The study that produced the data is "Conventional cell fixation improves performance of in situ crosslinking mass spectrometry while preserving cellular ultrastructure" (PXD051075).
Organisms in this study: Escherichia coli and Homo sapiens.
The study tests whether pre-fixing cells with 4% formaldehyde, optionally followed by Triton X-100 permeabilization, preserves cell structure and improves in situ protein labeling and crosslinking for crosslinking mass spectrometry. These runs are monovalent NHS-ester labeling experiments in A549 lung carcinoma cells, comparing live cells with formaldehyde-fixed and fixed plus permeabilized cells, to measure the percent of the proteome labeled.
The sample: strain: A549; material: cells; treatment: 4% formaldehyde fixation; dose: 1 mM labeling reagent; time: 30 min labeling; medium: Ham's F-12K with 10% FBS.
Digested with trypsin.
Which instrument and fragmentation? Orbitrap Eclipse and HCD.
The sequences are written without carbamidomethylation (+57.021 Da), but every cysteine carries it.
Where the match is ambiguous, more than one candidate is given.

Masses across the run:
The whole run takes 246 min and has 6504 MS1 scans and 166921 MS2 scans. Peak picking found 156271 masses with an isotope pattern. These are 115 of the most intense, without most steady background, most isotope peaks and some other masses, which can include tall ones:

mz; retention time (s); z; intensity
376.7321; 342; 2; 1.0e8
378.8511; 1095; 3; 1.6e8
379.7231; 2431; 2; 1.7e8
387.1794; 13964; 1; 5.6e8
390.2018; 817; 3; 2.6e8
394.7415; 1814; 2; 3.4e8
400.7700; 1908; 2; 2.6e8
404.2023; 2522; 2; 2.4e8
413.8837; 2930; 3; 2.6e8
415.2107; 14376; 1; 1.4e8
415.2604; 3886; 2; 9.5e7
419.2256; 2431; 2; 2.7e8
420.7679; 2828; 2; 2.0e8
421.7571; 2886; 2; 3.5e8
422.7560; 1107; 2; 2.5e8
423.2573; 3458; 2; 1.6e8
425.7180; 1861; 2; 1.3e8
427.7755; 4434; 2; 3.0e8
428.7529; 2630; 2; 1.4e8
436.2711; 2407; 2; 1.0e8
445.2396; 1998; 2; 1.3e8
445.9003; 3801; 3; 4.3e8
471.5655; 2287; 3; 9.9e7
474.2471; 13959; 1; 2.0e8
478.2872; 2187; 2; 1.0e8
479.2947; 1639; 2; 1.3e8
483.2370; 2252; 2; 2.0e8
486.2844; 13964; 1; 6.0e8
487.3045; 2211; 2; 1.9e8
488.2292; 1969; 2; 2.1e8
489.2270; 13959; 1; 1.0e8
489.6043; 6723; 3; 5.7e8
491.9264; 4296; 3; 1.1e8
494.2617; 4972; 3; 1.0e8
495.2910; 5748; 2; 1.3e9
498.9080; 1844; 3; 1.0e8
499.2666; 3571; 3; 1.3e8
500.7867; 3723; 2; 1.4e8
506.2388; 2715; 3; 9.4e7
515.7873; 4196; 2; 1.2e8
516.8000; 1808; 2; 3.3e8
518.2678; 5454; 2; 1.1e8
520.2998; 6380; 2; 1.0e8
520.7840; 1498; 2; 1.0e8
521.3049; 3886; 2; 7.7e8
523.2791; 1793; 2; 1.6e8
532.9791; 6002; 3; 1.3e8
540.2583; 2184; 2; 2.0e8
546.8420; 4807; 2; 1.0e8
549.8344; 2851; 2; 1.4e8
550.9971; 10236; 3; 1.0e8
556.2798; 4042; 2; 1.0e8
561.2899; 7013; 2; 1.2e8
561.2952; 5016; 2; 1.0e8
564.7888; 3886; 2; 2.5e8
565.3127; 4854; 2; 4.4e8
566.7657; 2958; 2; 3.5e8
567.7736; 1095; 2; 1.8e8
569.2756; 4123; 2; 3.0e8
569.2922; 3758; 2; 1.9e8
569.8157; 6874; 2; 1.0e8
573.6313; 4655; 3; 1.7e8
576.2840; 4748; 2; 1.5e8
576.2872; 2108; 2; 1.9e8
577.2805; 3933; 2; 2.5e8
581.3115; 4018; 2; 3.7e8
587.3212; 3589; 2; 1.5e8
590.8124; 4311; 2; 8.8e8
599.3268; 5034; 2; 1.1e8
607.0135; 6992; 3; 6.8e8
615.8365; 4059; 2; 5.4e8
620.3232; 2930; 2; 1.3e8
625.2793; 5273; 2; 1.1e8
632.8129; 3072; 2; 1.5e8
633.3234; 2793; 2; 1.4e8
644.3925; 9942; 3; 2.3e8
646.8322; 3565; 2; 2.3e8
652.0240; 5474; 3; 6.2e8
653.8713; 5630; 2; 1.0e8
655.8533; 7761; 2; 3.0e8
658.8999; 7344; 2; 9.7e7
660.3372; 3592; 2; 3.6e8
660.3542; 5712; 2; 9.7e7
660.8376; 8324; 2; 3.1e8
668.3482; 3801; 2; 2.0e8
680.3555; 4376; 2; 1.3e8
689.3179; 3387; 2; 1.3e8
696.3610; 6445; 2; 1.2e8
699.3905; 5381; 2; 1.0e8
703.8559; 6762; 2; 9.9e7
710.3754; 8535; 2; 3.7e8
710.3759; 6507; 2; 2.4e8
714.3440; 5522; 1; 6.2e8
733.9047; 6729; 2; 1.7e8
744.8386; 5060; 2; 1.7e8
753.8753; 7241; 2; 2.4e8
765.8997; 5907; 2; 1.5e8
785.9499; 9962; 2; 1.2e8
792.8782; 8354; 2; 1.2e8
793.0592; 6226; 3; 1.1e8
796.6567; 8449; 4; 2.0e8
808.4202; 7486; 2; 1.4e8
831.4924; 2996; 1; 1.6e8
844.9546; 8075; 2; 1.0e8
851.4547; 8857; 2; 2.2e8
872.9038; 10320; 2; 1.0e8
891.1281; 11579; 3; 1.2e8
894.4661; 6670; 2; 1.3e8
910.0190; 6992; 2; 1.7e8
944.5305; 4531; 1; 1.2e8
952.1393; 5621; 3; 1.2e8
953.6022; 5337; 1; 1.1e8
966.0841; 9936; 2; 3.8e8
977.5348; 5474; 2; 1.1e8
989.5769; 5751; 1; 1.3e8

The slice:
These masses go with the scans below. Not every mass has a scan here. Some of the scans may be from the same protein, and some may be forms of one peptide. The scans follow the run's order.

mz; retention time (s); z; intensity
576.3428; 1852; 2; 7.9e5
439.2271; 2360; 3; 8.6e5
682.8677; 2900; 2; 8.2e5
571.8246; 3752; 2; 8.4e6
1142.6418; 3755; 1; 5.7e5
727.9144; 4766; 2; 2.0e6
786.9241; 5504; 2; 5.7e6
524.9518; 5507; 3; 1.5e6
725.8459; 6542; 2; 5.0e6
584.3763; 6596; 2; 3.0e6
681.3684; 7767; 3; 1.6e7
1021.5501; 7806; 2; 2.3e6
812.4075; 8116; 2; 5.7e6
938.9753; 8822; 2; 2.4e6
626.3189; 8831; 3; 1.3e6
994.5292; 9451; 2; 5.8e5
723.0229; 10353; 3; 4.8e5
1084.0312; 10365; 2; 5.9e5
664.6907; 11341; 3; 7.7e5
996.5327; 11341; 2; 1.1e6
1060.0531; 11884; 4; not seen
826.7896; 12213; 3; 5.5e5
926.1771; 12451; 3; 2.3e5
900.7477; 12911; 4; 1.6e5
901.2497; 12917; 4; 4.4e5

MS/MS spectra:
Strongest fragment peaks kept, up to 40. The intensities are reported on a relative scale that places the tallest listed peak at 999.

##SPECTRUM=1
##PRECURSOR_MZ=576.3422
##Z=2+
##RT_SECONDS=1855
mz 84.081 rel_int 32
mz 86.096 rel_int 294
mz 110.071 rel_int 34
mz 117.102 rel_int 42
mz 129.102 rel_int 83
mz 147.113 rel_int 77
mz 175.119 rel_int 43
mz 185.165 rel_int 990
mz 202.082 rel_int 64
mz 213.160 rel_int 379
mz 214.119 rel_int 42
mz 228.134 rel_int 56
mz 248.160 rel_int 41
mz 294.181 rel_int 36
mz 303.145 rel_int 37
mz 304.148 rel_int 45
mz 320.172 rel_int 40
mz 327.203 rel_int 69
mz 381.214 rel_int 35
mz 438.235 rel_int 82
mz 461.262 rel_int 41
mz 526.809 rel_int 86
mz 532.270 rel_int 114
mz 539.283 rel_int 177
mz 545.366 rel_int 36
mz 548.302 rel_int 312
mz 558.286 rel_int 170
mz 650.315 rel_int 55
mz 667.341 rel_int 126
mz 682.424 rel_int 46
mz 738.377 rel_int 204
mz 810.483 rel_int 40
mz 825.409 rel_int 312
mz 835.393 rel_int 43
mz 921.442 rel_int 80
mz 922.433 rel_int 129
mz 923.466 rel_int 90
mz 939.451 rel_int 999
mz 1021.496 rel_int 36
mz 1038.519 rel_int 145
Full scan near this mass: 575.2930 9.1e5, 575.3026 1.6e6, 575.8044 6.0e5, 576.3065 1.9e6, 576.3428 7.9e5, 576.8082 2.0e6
Likeliest peptide: KHESPLLVTK 60%
Fragment matches:
y1: 147.113
y2: 248.160
y1-18: 129.102
K-17 immonium: 84.081
L/I immonium: 86.096
H immonium: 110.071
Probable co-eluting peptide: IVNSAQTGSFK (2+), giving b2 213.160, y2 294.181, b3 327.203, y3 381.214, y4 438.235, y5 539.283, y6 667.341, y7 738.377, y8 825.409, y9 939.451, y10 1038.519

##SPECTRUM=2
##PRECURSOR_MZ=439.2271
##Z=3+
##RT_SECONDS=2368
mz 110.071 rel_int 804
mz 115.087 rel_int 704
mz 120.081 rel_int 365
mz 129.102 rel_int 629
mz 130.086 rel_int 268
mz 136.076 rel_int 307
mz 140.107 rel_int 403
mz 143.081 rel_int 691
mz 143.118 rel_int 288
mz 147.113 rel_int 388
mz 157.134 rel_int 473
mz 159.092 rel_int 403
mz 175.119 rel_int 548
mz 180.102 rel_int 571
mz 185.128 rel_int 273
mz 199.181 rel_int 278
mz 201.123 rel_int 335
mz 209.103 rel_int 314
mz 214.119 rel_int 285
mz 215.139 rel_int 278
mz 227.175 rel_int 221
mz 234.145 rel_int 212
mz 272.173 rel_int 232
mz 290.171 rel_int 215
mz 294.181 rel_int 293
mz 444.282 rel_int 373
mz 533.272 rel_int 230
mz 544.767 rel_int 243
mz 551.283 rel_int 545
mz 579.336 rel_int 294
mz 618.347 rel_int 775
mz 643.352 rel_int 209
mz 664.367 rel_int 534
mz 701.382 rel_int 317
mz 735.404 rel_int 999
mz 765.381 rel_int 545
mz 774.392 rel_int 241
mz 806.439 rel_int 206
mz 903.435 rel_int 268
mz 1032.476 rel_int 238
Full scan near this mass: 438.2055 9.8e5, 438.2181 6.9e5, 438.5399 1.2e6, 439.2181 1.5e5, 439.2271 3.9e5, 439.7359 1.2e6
Likeliest peptide: VALEEMENKPR 90%
Fragment matches:
y1: 175.119
y2: 272.173
y5: 643.352
y6: 774.392
y7: 903.435
y8: 1032.476
a2: 143.118
Probable co-eluting peptide: AAALEQFK (2+), giving b2 143.081, y1 147.113, b3 214.119, y2 294.181, y4 551.283, y5 664.367, y6 735.404, y7 806.439

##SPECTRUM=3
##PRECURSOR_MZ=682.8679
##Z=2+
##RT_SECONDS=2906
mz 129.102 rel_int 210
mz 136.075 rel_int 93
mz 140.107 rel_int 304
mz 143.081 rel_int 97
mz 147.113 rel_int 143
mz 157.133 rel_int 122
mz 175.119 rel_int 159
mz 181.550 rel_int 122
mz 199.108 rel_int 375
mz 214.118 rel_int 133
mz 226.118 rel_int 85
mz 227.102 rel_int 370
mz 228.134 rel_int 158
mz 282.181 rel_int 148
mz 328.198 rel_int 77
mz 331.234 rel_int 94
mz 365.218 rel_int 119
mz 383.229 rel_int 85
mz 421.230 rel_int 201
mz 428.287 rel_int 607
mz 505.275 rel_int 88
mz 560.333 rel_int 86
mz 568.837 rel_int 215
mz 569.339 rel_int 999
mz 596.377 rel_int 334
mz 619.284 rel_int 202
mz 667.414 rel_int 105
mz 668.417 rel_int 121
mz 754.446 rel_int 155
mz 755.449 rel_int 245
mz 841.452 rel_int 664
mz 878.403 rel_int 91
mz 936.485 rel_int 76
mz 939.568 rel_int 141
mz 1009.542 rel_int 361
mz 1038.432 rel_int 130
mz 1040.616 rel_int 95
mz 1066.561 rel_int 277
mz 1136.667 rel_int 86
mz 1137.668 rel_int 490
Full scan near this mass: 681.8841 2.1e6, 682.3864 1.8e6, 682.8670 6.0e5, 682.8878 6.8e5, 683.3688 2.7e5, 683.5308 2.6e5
Likeliest peptide: VGAAGPAPGTGSGPLR 90%
Fragment matches:
y1: 175.119
y9: 841.452
y9^2: 421.230
y11: 1009.542
y11^2: 505.275
y12: 1066.561
b3: 228.134
a2: 129.102
int(AGP): 226.118

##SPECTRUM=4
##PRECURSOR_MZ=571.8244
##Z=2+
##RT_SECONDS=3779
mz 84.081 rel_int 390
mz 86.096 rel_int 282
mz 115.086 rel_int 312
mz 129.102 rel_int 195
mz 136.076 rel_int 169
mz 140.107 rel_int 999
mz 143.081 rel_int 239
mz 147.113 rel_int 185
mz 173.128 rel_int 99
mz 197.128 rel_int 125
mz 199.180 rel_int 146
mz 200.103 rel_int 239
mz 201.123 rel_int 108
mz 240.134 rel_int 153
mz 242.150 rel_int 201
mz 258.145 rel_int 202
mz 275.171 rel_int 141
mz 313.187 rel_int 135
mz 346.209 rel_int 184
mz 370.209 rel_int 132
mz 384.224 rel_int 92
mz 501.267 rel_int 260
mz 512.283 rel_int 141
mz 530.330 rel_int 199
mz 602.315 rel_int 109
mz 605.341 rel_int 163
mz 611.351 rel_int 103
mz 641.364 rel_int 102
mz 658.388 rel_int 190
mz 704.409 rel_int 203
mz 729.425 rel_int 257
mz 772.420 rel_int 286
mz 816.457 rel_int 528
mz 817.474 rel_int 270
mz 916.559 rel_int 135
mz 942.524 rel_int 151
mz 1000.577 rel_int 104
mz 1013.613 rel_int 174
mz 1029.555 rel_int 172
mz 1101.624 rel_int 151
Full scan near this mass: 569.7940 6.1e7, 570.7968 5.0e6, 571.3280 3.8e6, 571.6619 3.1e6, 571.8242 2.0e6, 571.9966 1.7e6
Likeliest peptide: ISGLGLTPEQK 99%
Fragment matches:
y1: 147.113
y2: 275.171
y4: 501.267
y5: 602.315
y7: 772.420
y9: 942.524
y10: 1029.555
b2: 201.123
b3: 258.145
y1-18: 129.102
b3-18: 240.134
a2: 173.128
K-17 immonium: 84.081
L/I immonium: 86.096

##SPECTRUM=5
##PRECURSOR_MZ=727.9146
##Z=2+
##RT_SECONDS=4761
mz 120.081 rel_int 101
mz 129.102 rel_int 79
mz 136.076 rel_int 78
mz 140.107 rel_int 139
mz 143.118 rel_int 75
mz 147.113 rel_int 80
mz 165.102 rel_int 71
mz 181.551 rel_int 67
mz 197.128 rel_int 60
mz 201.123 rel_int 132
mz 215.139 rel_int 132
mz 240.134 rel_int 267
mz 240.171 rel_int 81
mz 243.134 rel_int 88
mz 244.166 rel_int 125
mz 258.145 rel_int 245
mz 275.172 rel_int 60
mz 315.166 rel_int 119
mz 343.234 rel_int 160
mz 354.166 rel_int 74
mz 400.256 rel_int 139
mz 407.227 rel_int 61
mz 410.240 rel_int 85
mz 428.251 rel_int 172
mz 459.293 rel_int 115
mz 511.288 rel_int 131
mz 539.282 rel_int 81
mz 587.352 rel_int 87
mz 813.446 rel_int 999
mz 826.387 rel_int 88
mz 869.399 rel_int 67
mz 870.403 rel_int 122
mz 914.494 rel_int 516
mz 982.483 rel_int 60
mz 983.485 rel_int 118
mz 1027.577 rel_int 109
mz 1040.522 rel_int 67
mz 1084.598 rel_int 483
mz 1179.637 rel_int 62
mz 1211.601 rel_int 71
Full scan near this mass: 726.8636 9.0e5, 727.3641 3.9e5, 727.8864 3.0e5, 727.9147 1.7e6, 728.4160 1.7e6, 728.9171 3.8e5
Compared with scan 4, the neutral mass is about 312.18 Da heavier. Shared peaks include that scan's b2, b3, y1 and y2. Shifted by that mass: scan 4's y4 to 813.446 (y6 here), y5 to 914.494 (y7 here), y7 to 1084.598 (y9 here).
Likeliest peptide: ISGLGLTPEQK(+56.03)QK 90%
Fragment matches:
y1: 147.113
y2: 275.172
y3: 459.293
y4: 587.352
y6: 813.446
y6^2: 407.227
y7: 914.494
y8: 1027.577
y9: 1084.598
b2: 201.123
b3: 258.145
b5: 428.251
y1-18: 129.102
b3-18: 240.134
b5-18: 410.240
a5: 400.256
int(LT-18): 197.128
int(LT): 215.139
int(SGLG): 315.166
int(PEQK(+56.03)): 539.282

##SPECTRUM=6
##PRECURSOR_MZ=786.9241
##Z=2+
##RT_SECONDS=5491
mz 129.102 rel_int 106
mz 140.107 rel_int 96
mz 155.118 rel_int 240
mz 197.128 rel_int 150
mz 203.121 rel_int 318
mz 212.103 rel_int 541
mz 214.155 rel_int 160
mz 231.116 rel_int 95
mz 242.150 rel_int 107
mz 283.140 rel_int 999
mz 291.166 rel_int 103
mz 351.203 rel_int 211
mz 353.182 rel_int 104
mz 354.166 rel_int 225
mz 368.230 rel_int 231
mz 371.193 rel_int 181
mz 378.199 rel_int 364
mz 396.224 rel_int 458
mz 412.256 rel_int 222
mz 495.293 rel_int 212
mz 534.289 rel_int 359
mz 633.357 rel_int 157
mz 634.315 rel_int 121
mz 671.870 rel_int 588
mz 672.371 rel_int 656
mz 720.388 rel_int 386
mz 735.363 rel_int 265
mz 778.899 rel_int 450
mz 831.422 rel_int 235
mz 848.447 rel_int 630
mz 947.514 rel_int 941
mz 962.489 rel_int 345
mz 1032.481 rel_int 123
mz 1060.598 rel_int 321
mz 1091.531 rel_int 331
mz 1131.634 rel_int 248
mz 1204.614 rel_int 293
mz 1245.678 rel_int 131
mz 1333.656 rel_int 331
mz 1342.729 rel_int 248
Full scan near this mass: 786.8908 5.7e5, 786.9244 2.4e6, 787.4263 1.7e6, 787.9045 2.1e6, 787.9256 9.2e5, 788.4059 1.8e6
Likeliest peptide: VMPNAIVQSVGVSSGK 99%
Fragment matches:
y3: 291.166
y4: 378.199
y6: 534.289
y7: 633.357
y8: 720.388
y9: 848.447
y10: 947.514
y11: 1060.598
y12: 1131.634
y13: 1245.678
y14: 1342.729
y14^2: 671.870
b2: 231.116
y1-18: 129.102
y9-17: 831.422
a2: 203.121
int(PN): 212.103
int(PNA): 283.140
int(PNAI): 396.224
int(AIVQ): 412.256
int(PNAIV): 495.293
y14^2 iso1: 672.371
Probable co-eluting peptide: QLELENLTTQETR (2+), giving b2 242.150, b3 371.193, y5 634.315, y6 735.363, y8 962.489, y9 1091.531, y10 1204.614, y11 1333.656

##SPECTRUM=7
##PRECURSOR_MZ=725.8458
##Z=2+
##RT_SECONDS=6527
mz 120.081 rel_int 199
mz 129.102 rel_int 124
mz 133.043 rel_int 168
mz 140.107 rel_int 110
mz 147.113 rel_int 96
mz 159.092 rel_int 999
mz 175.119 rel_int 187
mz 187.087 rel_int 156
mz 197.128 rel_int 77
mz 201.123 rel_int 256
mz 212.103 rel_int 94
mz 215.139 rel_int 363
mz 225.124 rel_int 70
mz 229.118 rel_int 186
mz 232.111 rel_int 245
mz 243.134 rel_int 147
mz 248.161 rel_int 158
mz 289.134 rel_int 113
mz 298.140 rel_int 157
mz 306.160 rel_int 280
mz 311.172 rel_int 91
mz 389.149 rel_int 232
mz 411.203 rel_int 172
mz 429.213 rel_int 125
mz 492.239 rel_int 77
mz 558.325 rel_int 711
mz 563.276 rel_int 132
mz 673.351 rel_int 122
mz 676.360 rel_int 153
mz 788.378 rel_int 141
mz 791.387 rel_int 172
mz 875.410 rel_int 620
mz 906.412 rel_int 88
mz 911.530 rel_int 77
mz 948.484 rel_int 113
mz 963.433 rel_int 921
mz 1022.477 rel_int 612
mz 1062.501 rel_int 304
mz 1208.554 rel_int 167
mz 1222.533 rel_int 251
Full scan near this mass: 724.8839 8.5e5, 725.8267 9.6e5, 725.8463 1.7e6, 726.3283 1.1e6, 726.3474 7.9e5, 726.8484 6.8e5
Likeliest peptide: ELWFSDDPNVTK 99%
Fragment matches:
y1: 147.113
y2: 248.161
y5: 558.325
y6: 673.351
y7: 788.378
y8: 875.410
y9: 1022.477
y10: 1208.554
b2: 243.134
b3: 429.213
y1-18: 129.102
b2-18: 225.124
b3-18: 411.203
a2: 215.139
int(VT): 201.123
int(PN): 212.103
int(PNV): 311.172
F immonium: 120.081
W immonium: 159.092
Probable co-eluting peptide: VECVGDDIAWMR (2+), giving y1 175.119, b2 229.118, y2 306.160, b3 389.149, y3 492.239, y4 563.276, y5 676.360, y6 791.387, y7 906.412, y8 963.433, y9 1062.501, y10 1222.533

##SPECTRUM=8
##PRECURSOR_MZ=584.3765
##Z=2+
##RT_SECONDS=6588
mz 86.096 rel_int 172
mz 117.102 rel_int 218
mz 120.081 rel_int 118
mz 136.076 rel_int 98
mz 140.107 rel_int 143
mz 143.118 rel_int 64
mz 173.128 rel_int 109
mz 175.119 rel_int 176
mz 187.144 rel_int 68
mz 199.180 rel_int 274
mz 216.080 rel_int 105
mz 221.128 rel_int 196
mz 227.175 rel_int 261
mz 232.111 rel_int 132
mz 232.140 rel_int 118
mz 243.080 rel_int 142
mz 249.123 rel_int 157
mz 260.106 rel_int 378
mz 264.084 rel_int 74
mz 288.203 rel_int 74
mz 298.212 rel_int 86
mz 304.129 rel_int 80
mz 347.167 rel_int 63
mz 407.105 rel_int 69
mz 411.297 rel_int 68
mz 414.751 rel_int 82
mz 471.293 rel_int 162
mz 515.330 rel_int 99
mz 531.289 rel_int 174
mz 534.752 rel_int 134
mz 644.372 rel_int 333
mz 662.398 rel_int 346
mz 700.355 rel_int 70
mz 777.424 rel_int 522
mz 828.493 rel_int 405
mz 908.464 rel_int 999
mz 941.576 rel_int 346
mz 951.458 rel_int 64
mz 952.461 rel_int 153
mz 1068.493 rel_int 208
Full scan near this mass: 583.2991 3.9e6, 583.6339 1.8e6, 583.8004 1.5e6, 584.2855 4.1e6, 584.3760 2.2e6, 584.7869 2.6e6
Likeliest peptide: LLIK(+56.03)LK(+56.03)DGR 90%
Fragment matches:
y1: 175.119
y2: 232.140
y3: 347.167
y4: 531.289
y5: 644.372
y6: 828.493
y6^2: 414.751
y7: 941.576
y7^2: 471.293
b2: 227.175
b6^2: 411.297
a2: 199.180
L/I immonium: 86.096

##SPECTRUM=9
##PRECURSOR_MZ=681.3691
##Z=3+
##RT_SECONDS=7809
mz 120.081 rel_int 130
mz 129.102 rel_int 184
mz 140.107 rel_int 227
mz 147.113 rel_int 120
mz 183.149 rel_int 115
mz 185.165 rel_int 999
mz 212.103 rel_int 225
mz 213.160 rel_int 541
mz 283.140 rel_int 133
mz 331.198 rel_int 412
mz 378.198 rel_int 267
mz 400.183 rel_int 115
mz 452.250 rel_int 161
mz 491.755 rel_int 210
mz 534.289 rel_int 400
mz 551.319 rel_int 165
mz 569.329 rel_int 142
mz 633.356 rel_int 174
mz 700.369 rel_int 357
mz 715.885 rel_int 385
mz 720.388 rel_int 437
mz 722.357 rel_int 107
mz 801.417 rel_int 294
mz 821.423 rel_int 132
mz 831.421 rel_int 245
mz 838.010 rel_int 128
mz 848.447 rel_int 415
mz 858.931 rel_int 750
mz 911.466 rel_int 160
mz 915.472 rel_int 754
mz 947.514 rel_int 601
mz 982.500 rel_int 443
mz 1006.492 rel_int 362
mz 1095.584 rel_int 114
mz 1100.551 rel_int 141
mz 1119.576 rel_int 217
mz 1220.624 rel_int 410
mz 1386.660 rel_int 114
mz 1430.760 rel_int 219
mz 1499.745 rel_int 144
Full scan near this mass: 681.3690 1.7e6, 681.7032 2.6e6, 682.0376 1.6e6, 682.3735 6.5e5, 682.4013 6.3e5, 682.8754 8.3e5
Likeliest peptide: EGVK(+56.03)VMPNAIVQSVGVSSGK 40%
Fragment matches:
y1: 147.113
y4: 378.198
y6: 534.289
y7: 633.356
y8: 720.388
y9: 848.447
y10: 947.514
b5: 569.329
b6: 700.369
b8: 911.466
b9: 982.500
b9^2: 491.755
b10: 1095.584
y1-18: 129.102
y9-17: 831.421
b4-18: 452.250
b5-18: 551.319
int(PNA): 283.140

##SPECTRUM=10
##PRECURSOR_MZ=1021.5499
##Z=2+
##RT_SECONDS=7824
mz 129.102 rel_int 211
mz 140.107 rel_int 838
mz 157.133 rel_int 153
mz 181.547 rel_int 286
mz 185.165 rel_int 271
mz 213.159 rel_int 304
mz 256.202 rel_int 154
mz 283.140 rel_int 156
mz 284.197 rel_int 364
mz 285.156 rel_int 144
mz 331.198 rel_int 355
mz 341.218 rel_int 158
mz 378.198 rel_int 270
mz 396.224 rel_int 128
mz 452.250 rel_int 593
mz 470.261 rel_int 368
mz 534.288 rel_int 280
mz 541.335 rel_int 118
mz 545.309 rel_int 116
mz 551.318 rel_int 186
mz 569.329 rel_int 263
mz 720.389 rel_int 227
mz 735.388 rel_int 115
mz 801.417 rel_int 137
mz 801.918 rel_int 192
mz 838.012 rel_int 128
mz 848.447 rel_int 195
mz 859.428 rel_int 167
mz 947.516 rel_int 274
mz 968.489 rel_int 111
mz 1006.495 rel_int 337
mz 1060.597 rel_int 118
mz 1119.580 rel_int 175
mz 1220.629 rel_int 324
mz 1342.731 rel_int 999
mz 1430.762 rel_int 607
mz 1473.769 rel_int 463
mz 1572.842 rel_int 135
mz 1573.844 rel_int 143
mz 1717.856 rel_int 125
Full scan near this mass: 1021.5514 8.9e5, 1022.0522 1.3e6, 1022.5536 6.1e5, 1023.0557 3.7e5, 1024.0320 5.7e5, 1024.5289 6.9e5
Likeliest peptide: EGVK(+56.03)VMPNAIVQSVGVSSGK 40%
Fragment matches:
y4: 378.198
y6: 534.288
y8: 720.389
y9: 848.447
y10: 947.516
y11: 1060.597
y14: 1342.731
y15: 1473.769
y16: 1572.842
b4: 470.261
b5: 569.329
y1-18: 129.102
b4-18: 452.250
b5-18: 551.318
a5: 541.335
int(IV-28): 185.165
int(IV): 213.159
int(VK(+56.03)-28): 256.202
int(PNA): 283.140
int(VK(+56.03)): 284.197
int(GVK(+56.03)): 341.218
int(PNAI): 396.224
y16 iso1: 1573.844

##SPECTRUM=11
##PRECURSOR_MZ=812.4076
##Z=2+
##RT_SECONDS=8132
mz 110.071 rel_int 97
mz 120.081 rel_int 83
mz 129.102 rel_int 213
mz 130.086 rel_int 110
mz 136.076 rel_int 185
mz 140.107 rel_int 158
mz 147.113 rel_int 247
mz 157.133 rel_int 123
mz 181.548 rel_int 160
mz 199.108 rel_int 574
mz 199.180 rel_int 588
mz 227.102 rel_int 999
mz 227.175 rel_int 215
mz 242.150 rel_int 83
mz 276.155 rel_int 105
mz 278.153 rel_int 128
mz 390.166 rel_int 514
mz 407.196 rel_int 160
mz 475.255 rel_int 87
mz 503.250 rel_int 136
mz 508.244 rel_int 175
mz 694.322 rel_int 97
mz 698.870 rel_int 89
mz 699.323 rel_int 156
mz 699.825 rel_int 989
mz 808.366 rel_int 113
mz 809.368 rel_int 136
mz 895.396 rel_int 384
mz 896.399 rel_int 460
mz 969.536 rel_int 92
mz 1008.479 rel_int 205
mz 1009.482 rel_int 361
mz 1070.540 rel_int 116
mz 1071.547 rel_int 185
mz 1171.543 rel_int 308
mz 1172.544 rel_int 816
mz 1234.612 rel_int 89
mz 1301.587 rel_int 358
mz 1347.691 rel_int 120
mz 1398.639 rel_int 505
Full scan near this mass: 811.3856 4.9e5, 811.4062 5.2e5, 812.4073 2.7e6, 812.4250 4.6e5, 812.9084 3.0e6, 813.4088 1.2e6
Likeliest peptide: ILPEYLSNWTMEK 99%
Fragment matches:
y1: 147.113
y2: 276.155
y3: 407.196
y4: 508.244
y5: 694.322
y6: 808.366
y7: 895.396
y8: 1008.479
y9: 1171.543
y11^2: 699.323
b2: 227.175
y1-18: 129.102
y1-17: 130.086
y3-17: 390.166
a2: 199.180
int(LPEY): 503.250
Y immonium: 136.076

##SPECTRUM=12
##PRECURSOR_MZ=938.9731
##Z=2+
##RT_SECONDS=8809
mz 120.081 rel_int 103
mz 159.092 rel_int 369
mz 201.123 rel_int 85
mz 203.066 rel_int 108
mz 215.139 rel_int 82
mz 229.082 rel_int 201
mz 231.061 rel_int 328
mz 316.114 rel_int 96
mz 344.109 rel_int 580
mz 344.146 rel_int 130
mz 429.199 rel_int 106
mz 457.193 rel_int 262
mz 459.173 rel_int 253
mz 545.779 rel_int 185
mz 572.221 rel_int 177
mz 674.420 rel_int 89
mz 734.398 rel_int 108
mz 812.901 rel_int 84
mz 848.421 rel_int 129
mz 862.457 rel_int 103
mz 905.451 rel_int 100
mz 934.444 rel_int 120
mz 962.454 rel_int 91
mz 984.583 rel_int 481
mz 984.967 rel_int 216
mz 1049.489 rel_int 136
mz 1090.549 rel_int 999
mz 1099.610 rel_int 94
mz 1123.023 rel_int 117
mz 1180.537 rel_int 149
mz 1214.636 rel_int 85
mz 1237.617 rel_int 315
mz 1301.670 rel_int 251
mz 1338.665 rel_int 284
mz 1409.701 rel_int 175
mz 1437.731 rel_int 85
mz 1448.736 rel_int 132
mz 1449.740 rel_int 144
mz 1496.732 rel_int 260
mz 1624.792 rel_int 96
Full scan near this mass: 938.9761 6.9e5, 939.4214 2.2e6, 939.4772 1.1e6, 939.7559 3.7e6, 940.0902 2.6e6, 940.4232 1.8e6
Likeliest peptide: ELWFSDDPNVTK(+56.03)TLR 40%
Fragment matches:
y5: 674.420
y8: 984.583
y9: 1099.610
y10: 1214.636
y11: 1301.670
y12: 1448.736
a2: 215.139
F immonium: 120.081
W immonium: 159.092
y12 iso1: 1449.740

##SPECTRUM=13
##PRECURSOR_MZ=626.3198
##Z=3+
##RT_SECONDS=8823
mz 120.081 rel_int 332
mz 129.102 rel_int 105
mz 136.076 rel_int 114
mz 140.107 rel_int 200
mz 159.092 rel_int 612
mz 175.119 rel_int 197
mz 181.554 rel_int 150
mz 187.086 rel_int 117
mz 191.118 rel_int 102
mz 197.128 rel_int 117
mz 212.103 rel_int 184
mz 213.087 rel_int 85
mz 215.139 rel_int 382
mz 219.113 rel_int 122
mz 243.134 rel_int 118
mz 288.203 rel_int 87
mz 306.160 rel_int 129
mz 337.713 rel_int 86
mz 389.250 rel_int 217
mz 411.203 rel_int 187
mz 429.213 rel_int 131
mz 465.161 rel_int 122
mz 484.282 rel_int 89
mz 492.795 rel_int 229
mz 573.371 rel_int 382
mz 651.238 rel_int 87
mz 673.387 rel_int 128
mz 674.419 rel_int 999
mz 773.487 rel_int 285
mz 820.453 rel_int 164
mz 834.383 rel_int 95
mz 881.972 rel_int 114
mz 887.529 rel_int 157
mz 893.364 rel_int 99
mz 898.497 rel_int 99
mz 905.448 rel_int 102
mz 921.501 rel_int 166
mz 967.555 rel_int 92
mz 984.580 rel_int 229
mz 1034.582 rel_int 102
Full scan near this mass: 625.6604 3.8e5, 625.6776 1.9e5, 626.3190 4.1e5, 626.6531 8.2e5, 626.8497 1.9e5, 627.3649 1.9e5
Compared with scan 7, the neutral mass is about 426.26 Da heavier. The peaks in common include scan 7's b2 and b3. Shifted by that mass: that scan's y1 to 573.371 (y4 here), y2 to 674.419 (y5 here), y5 to 984.580 (y8 here).
Likeliest peptide: ELWFSDDPNVTK(+56.03)TLR 90%
Fragment matches:
y1: 175.119
y2: 288.203
y3: 389.250
y4: 573.371
y5: 674.419
y5^2: 337.713
y6: 773.487
y7: 887.529
y8: 984.580
y8^2: 492.795
b2: 243.134
b3: 429.213
b7: 893.364
y8-17: 967.555
y8-17^2: 484.282
b3-18: 411.203
a2: 215.139
int(PN): 212.103
int(DP): 213.087
int(FSDD): 465.161
F immonium: 120.081
W immonium: 159.092

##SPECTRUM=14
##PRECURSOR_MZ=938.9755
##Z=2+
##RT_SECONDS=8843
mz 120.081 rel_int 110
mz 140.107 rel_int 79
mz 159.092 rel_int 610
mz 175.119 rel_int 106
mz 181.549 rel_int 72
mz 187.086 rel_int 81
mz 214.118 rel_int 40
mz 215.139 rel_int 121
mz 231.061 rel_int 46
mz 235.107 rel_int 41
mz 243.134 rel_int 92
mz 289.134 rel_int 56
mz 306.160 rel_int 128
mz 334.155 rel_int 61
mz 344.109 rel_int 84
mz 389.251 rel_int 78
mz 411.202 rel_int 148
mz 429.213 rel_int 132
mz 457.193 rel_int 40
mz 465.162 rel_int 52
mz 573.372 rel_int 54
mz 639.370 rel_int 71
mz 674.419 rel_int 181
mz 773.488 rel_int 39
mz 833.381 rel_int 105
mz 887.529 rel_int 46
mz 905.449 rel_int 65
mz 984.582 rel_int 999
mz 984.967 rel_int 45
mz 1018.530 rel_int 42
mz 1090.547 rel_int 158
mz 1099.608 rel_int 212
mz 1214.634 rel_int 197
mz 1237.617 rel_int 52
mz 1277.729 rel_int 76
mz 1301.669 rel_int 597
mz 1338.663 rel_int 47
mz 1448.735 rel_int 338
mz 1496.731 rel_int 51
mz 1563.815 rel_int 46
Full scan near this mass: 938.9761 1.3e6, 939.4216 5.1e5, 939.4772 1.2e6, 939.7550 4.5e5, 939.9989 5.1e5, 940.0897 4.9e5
The same neutral mass as scan 13, in a different charge state and at about the same time. Shared peaks include that scan's b3, y1, y3, y4, y5, y6, y7 and y8.
Likeliest peptide: ELWFSDDPNVTK(+56.03)TLR 90%
Fragment matches:
y1: 175.119
y3: 389.251
y4: 573.372
y5: 674.419
y6: 773.488
y7: 887.529
y8: 984.582
y9: 1099.608
y10: 1214.634
y11: 1301.669
y12: 1448.735
b2: 243.134
b3: 429.213
b3-18: 411.202
a2: 215.139
int(NV): 214.118
int(DD): 231.061
int(FS): 235.107
int(WF-28): 306.160
int(WF): 334.155
int(FSDD): 465.162
F immonium: 120.081
W immonium: 159.092

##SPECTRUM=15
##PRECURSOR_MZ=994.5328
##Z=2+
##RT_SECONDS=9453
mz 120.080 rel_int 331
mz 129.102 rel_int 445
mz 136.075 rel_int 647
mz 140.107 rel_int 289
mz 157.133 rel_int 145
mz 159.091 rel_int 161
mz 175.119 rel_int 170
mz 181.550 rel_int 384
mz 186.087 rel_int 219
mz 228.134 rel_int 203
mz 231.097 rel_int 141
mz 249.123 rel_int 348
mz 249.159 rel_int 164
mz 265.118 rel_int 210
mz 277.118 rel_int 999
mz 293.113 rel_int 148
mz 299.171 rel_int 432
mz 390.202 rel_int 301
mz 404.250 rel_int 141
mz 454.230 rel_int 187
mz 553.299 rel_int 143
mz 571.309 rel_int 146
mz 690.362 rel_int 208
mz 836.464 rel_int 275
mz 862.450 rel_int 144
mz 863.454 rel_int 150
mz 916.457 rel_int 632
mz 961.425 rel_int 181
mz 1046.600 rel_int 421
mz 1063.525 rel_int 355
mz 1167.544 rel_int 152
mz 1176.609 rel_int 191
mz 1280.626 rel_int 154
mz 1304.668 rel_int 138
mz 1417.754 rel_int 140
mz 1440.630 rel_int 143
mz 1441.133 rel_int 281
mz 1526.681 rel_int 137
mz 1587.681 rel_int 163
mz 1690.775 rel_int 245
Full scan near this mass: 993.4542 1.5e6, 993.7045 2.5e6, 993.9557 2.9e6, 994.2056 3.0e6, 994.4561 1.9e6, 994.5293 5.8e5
Likeliest peptide: ALGTEVIQLFPEK(+56.03)GNMGK 20%; or ALGTEVIQLFPEKGNMGK(+56.03) 15%
Fragment matches (top candidate):
y6: 690.362
y8: 916.457
y9: 1063.525
y10: 1176.609
y11: 1304.668
y12: 1417.754
b6: 571.309
y1-18: 129.102
b5-18: 454.230
b6-18: 553.299
a2: 157.133
F immonium: 120.080

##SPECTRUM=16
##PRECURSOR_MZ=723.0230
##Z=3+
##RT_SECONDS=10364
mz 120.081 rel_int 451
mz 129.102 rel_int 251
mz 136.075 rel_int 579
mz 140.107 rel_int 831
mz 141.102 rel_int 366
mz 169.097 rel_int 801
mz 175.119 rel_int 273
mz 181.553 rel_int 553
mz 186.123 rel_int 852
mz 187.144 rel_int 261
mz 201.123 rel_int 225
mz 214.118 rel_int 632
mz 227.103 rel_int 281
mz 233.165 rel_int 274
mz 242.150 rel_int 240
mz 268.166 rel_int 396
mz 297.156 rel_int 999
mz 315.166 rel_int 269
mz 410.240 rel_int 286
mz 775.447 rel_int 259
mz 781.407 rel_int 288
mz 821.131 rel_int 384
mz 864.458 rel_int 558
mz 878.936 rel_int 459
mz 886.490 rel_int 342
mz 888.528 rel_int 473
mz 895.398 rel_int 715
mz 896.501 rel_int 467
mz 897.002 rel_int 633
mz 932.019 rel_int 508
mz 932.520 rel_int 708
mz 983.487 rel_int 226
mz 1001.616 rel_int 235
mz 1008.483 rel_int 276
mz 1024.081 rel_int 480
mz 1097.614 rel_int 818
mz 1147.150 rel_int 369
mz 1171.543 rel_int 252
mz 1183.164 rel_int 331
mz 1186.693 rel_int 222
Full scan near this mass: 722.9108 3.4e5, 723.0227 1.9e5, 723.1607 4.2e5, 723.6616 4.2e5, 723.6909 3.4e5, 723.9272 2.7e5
Likeliest peptide: GNMGK(+56.03)ILPEYLSNWTMEK 40%
Fragment matches:
y7: 895.398
y8: 1008.483
y9: 1171.543
y1-18: 129.102
Y immonium: 136.075

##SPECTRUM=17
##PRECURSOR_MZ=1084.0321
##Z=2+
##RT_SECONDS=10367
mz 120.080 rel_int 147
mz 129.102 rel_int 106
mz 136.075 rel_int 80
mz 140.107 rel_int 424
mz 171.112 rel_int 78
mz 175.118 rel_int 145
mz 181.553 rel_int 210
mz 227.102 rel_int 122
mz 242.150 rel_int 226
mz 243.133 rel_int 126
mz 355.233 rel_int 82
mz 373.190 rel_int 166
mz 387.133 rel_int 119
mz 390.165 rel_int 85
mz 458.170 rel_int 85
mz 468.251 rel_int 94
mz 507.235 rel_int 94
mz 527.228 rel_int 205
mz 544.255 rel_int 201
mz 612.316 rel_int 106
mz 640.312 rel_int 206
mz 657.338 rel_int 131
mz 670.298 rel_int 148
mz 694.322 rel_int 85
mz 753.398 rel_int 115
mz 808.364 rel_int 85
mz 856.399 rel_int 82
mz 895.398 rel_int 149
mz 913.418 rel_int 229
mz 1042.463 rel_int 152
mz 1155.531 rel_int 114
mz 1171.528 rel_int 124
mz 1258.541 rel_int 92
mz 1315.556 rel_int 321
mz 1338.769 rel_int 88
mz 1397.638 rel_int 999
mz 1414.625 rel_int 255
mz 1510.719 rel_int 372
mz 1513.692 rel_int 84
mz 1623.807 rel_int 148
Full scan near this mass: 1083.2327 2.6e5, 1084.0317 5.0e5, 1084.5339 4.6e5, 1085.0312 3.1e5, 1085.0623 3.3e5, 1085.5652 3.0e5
Likeliest peptide: GNMGK(+56.03)ILPEYLSNWTMEK 40%
Fragment matches:
y5: 694.322
y6: 808.364
y7: 895.398
y11: 1397.638
y12: 1510.719
y13: 1623.807
b5: 544.255
b6: 657.338
y1-18: 129.102
y3-17: 390.165
b5-17: 527.228
b6-17: 640.312
b7-17: 753.398
int(PE): 227.102
int(GK(+56.03)): 242.150
int(GK(+56.03)I): 355.233
int(MGK(+56.03)): 373.190
Y immonium: 136.075

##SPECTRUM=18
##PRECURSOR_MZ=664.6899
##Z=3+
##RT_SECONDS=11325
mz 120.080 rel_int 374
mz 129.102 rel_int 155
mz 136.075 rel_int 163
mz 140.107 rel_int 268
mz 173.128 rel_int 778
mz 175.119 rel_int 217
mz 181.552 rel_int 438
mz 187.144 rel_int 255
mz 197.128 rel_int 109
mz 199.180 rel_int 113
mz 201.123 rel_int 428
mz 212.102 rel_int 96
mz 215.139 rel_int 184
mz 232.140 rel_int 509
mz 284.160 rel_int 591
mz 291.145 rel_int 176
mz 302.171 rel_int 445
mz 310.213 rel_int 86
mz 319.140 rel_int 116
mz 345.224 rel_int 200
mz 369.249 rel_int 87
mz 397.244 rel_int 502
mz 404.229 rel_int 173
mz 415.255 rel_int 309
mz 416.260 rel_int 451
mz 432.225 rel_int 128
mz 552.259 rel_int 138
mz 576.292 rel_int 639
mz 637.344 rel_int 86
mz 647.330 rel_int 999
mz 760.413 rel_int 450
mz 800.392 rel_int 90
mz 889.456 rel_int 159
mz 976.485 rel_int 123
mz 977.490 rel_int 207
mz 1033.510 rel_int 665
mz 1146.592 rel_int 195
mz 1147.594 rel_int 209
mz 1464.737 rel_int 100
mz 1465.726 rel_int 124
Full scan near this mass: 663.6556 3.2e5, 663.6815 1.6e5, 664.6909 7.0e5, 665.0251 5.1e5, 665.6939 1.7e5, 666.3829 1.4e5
Likeliest peptide: SITIIGGGFLGSELACALGR 99%
Fragment matches:
y1: 175.119
y2: 232.140
y3: 345.224
y4: 416.260
y5: 576.292
y6: 647.330
y7: 760.413
y8: 889.456
y9: 976.485
y10: 1033.510
y11: 1146.592
y15: 1464.737
b2: 201.123
b3: 302.171
b4: 415.255
b3-18: 284.160
b4-18: 397.244
a2: 173.128
int(IT-28): 187.144
int(IT-18): 197.128
int(IT): 215.139
int(GGGF): 319.140
F immonium: 120.080
y11 iso1: 1147.594

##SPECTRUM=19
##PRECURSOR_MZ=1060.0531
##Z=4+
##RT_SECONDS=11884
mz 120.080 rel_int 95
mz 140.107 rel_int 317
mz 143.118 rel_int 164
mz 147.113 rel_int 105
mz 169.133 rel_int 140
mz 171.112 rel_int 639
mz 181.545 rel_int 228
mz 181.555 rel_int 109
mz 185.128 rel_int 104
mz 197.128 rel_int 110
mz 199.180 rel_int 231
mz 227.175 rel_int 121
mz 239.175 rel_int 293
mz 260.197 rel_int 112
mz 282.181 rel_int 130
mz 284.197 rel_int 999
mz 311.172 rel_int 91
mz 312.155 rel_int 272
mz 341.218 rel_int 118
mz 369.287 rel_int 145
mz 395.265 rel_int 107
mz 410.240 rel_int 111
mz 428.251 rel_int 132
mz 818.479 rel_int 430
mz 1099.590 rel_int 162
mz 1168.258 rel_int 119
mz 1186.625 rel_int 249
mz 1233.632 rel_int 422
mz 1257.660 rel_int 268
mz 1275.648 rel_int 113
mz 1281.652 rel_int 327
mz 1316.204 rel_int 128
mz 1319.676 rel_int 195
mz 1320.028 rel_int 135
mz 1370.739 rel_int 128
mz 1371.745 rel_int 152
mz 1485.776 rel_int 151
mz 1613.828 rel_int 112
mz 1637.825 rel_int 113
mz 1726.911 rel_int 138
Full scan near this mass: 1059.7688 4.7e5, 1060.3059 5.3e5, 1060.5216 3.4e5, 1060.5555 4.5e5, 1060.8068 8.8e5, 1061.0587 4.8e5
Likeliest peptide: NLTVTETQDAVFTVELTHPNVKGVQWIKNGVVLESNEK 30%; or K(+56.03)LSDVSIDETLIGDVCVLEDMTVHLPIIEIRIVECR as its M+1 isotope 10%
Fragment matches (top candidate):
y1: 147.113
b4: 428.251
b3-18: 311.172
b3-17: 312.155
b4-18: 410.240
F immonium: 120.080

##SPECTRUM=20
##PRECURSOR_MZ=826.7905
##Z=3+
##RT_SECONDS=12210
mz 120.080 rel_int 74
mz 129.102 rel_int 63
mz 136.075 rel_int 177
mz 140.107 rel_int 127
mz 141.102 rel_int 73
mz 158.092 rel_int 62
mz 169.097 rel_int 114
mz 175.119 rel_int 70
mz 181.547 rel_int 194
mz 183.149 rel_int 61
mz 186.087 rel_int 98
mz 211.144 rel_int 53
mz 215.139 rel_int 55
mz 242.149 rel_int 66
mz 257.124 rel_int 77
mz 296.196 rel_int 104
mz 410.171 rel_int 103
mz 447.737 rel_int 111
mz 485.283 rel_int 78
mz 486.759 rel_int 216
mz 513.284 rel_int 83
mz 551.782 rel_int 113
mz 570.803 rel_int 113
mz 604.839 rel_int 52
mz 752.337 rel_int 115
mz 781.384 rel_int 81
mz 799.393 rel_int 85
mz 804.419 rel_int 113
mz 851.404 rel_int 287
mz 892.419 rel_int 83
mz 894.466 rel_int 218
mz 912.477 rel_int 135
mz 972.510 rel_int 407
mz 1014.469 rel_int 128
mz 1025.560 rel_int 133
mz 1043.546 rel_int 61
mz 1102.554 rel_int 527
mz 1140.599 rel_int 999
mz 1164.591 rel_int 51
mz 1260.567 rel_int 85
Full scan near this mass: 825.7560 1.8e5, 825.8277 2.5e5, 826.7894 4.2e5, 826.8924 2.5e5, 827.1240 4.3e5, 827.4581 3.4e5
Likeliest peptide: NAAQELATLLLSLPAPASVQQQSK 90%
Fragment matches:
y7: 804.419
y9: 972.510
y9^2: 486.759
y10: 1043.546
y11: 1140.599
y11^2: 570.803
b2: 186.087
b3: 257.124
b8: 799.393
b9: 912.477
b10: 1025.560
y1-18: 129.102
b8-18: 781.384
b9-18: 894.466
a2: 158.092
int(PA-28): 141.102
int(PA): 169.097
int(LP-28): 183.149
int(LP): 211.144
int(TL): 215.139

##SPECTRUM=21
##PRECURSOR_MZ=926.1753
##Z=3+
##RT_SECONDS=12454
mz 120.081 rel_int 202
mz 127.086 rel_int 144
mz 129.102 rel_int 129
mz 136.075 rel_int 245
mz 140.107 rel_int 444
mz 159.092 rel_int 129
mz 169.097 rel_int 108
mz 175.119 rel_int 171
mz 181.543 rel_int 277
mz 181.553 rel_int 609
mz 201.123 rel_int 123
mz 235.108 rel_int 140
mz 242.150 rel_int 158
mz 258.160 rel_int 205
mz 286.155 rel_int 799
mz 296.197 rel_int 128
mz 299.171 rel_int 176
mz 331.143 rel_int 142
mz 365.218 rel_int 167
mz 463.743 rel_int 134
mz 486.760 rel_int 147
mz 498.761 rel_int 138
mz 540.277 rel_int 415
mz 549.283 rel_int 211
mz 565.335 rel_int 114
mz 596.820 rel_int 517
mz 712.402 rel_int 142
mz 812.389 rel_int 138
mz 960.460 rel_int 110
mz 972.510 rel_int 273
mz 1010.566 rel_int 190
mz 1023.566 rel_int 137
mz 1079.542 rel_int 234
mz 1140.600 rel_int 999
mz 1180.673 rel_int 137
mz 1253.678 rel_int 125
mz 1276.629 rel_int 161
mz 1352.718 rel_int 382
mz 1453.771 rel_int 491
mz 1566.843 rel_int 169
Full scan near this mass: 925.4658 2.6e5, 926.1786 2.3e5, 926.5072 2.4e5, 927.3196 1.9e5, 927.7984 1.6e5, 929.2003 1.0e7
Likeliest peptide: NK(+56.03)NAAQELATLLLSLPAPASVQQQSK 40%
Fragment matches:
y9: 972.510
y9^2: 486.760
y11: 1140.600
y12: 1253.678
b2: 299.171
b7: 812.389
b9^2: 498.761
b10^2: 549.283
y1-18: 129.102
b10-18: 1079.542
b10-18^2: 540.277
b11-18^2: 596.820

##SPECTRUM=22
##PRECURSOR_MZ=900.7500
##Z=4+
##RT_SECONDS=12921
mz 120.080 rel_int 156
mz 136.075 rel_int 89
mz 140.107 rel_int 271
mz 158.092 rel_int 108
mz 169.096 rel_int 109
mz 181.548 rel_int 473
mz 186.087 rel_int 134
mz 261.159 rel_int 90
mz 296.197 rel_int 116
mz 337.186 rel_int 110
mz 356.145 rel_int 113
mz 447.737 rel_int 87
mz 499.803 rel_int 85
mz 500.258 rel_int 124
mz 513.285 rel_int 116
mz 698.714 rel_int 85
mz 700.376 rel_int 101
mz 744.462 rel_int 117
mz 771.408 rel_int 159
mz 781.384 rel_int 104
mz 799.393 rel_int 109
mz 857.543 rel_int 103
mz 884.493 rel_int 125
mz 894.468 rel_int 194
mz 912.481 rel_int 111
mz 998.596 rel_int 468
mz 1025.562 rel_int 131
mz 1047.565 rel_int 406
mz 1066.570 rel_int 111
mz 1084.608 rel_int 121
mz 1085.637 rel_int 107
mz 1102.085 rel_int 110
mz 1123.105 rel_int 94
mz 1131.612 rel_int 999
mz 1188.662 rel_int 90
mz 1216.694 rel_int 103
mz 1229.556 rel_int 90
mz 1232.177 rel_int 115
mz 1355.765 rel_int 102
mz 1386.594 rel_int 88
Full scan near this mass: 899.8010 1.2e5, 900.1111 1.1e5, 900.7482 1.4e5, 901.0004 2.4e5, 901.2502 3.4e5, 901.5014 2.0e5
Likeliest peptide: NAAQELATLLLSLPAPASVQQQSK(+56.03)SLLASLHTSR 40%
Fragment matches:
y4: 500.258
y6: 700.376
y7: 771.408
y8: 884.493
y10: 1084.608
y12: 1355.765
y19^2: 1047.565
y19^3: 698.714
y21^2: 1131.612
b2: 186.087
b8: 799.393
b9: 912.481
b10: 1025.562
y21-17^2: 1123.105
b8-18: 781.384
b9-18: 894.468
a2: 158.092
int(PA): 169.096
int(PAPA): 337.186

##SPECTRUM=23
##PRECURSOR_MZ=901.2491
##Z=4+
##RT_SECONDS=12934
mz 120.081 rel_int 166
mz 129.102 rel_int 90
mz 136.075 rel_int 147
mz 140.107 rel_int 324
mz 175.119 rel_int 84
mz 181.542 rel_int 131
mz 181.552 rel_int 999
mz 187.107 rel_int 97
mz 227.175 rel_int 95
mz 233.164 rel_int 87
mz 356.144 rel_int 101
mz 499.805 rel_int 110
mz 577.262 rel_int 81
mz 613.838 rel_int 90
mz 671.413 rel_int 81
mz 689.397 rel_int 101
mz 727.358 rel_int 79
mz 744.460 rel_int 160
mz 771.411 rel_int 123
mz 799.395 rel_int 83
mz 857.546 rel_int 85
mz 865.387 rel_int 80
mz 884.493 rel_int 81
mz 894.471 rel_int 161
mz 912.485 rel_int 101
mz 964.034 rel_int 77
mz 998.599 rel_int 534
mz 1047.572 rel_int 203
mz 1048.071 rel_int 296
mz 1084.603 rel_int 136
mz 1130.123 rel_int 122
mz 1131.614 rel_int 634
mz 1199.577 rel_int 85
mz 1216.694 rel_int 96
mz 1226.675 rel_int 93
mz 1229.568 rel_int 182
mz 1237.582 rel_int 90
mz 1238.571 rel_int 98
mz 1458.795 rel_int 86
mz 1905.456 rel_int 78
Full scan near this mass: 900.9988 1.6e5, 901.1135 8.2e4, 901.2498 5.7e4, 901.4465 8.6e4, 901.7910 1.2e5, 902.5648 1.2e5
Likeliest peptide: NAAQELATLLLSLPAPASVQQQSK(+56.03)SLLASLHTSR as its M+2 isotope 40%
Fragment matches:
y1: 175.119
y7: 771.411
y8: 884.493
y10: 1084.603
y19^2: 1047.572
y21^2: 1131.614
b8: 799.395
b9: 912.485
b9-18: 894.471
y19^2 iso1: 1048.071

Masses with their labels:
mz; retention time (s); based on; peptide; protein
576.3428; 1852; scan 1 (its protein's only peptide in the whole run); KHESPLLVTK (uncertain); RUBCN, if the peptide is right (rests on one peptide)
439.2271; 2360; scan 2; VALEEMENKPR; UBR4
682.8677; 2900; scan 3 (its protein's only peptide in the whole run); VGAAGPAPGTGSGPLR; HECTD3 (rests on one peptide)
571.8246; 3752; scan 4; ISGLGLTPEQK; AIFM1
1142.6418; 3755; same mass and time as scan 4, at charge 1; ISGLGLTPEQK; AIFM1
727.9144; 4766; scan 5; ISGLGLTPEQK(+56.03)QK; AIFM1
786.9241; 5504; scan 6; VMPNAIVQSVGVSSGK; AIFM1
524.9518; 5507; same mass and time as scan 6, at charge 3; VMPNAIVQSVGVSSGK; AIFM1
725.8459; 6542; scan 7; ELWFSDDPNVTK; AIFM1
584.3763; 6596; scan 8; LLIK(+56.03)LK(+56.03)DGR; AIFM1
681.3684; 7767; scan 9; EGVK(+56.03)VMPNAIVQSVGVSSGK (only a guess); AIFM1, if the peptide is right
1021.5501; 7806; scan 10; EGVK(+56.03)VMPNAIVQSVGVSSGK (only a guess); AIFM1, if the peptide is right
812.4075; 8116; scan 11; ILPEYLSNWTMEK; AIFM1
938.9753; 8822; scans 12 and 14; ELWFSDDPNVTK(+56.03)TLR; AIFM1
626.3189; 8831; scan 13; ELWFSDDPNVTK(+56.03)TLR; AIFM1
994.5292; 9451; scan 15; ALGTEVIQLFPEK(+56.03)GNMGK (only a guess); AIFM1, if the peptide is right
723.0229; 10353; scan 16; GNMGK(+56.03)ILPEYLSNWTMEK (only a guess); AIFM1, if the peptide is right
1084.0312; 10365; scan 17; GNMGK(+56.03)ILPEYLSNWTMEK (only a guess); AIFM1, if the peptide is right
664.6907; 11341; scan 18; SITIIGGGFLGSELACALGR; AIFM1
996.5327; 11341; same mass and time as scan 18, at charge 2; SITIIGGGFLGSELACALGR; AIFM1
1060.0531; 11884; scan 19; NLTVTETQDAVFTVELTHPNVKGVQWIKNGVVLESNEK (only a guess); -
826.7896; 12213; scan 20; NAAQELATLLLSLPAPASVQQQSK; UBR4
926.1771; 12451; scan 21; NK(+56.03)NAAQELATLLLSLPAPASVQQQSK (only a guess); UBR4, if the peptide is right
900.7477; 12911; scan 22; NAAQELATLLLSLPAPASVQQQSK(+56.03)SLLASLHTSR (only a guess); UBR4, if the peptide is right
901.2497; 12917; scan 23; NAAQELATLLLSLPAPASVQQQSK(+56.03)SLLASLHTSR as its M+2 isotope (only a guess); UBR4, if the peptide is right

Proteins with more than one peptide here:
- Scans 2 and 20: 2 peptides of E3 ubiquitin-protein ligase UBR4 (UBR4, Q5T4S7). These scans cover residues 2503-2526 and 4862-4872 of its 5183 residues. Scans 21, 22 and 23 may belong here too.
- Scans 4, 5, 6, 7, 8, 11, 13, 14 and 18: 8 peptides of Apoptosis-inducing factor 1, mitochondrial (AIFM1, O95831). These scans cover residues 99-111, 178-192, 302-321, 343-355 and 363-387 of its 613 residues. Scans 9, 10, 12, 15, 16 and 17 may belong here too.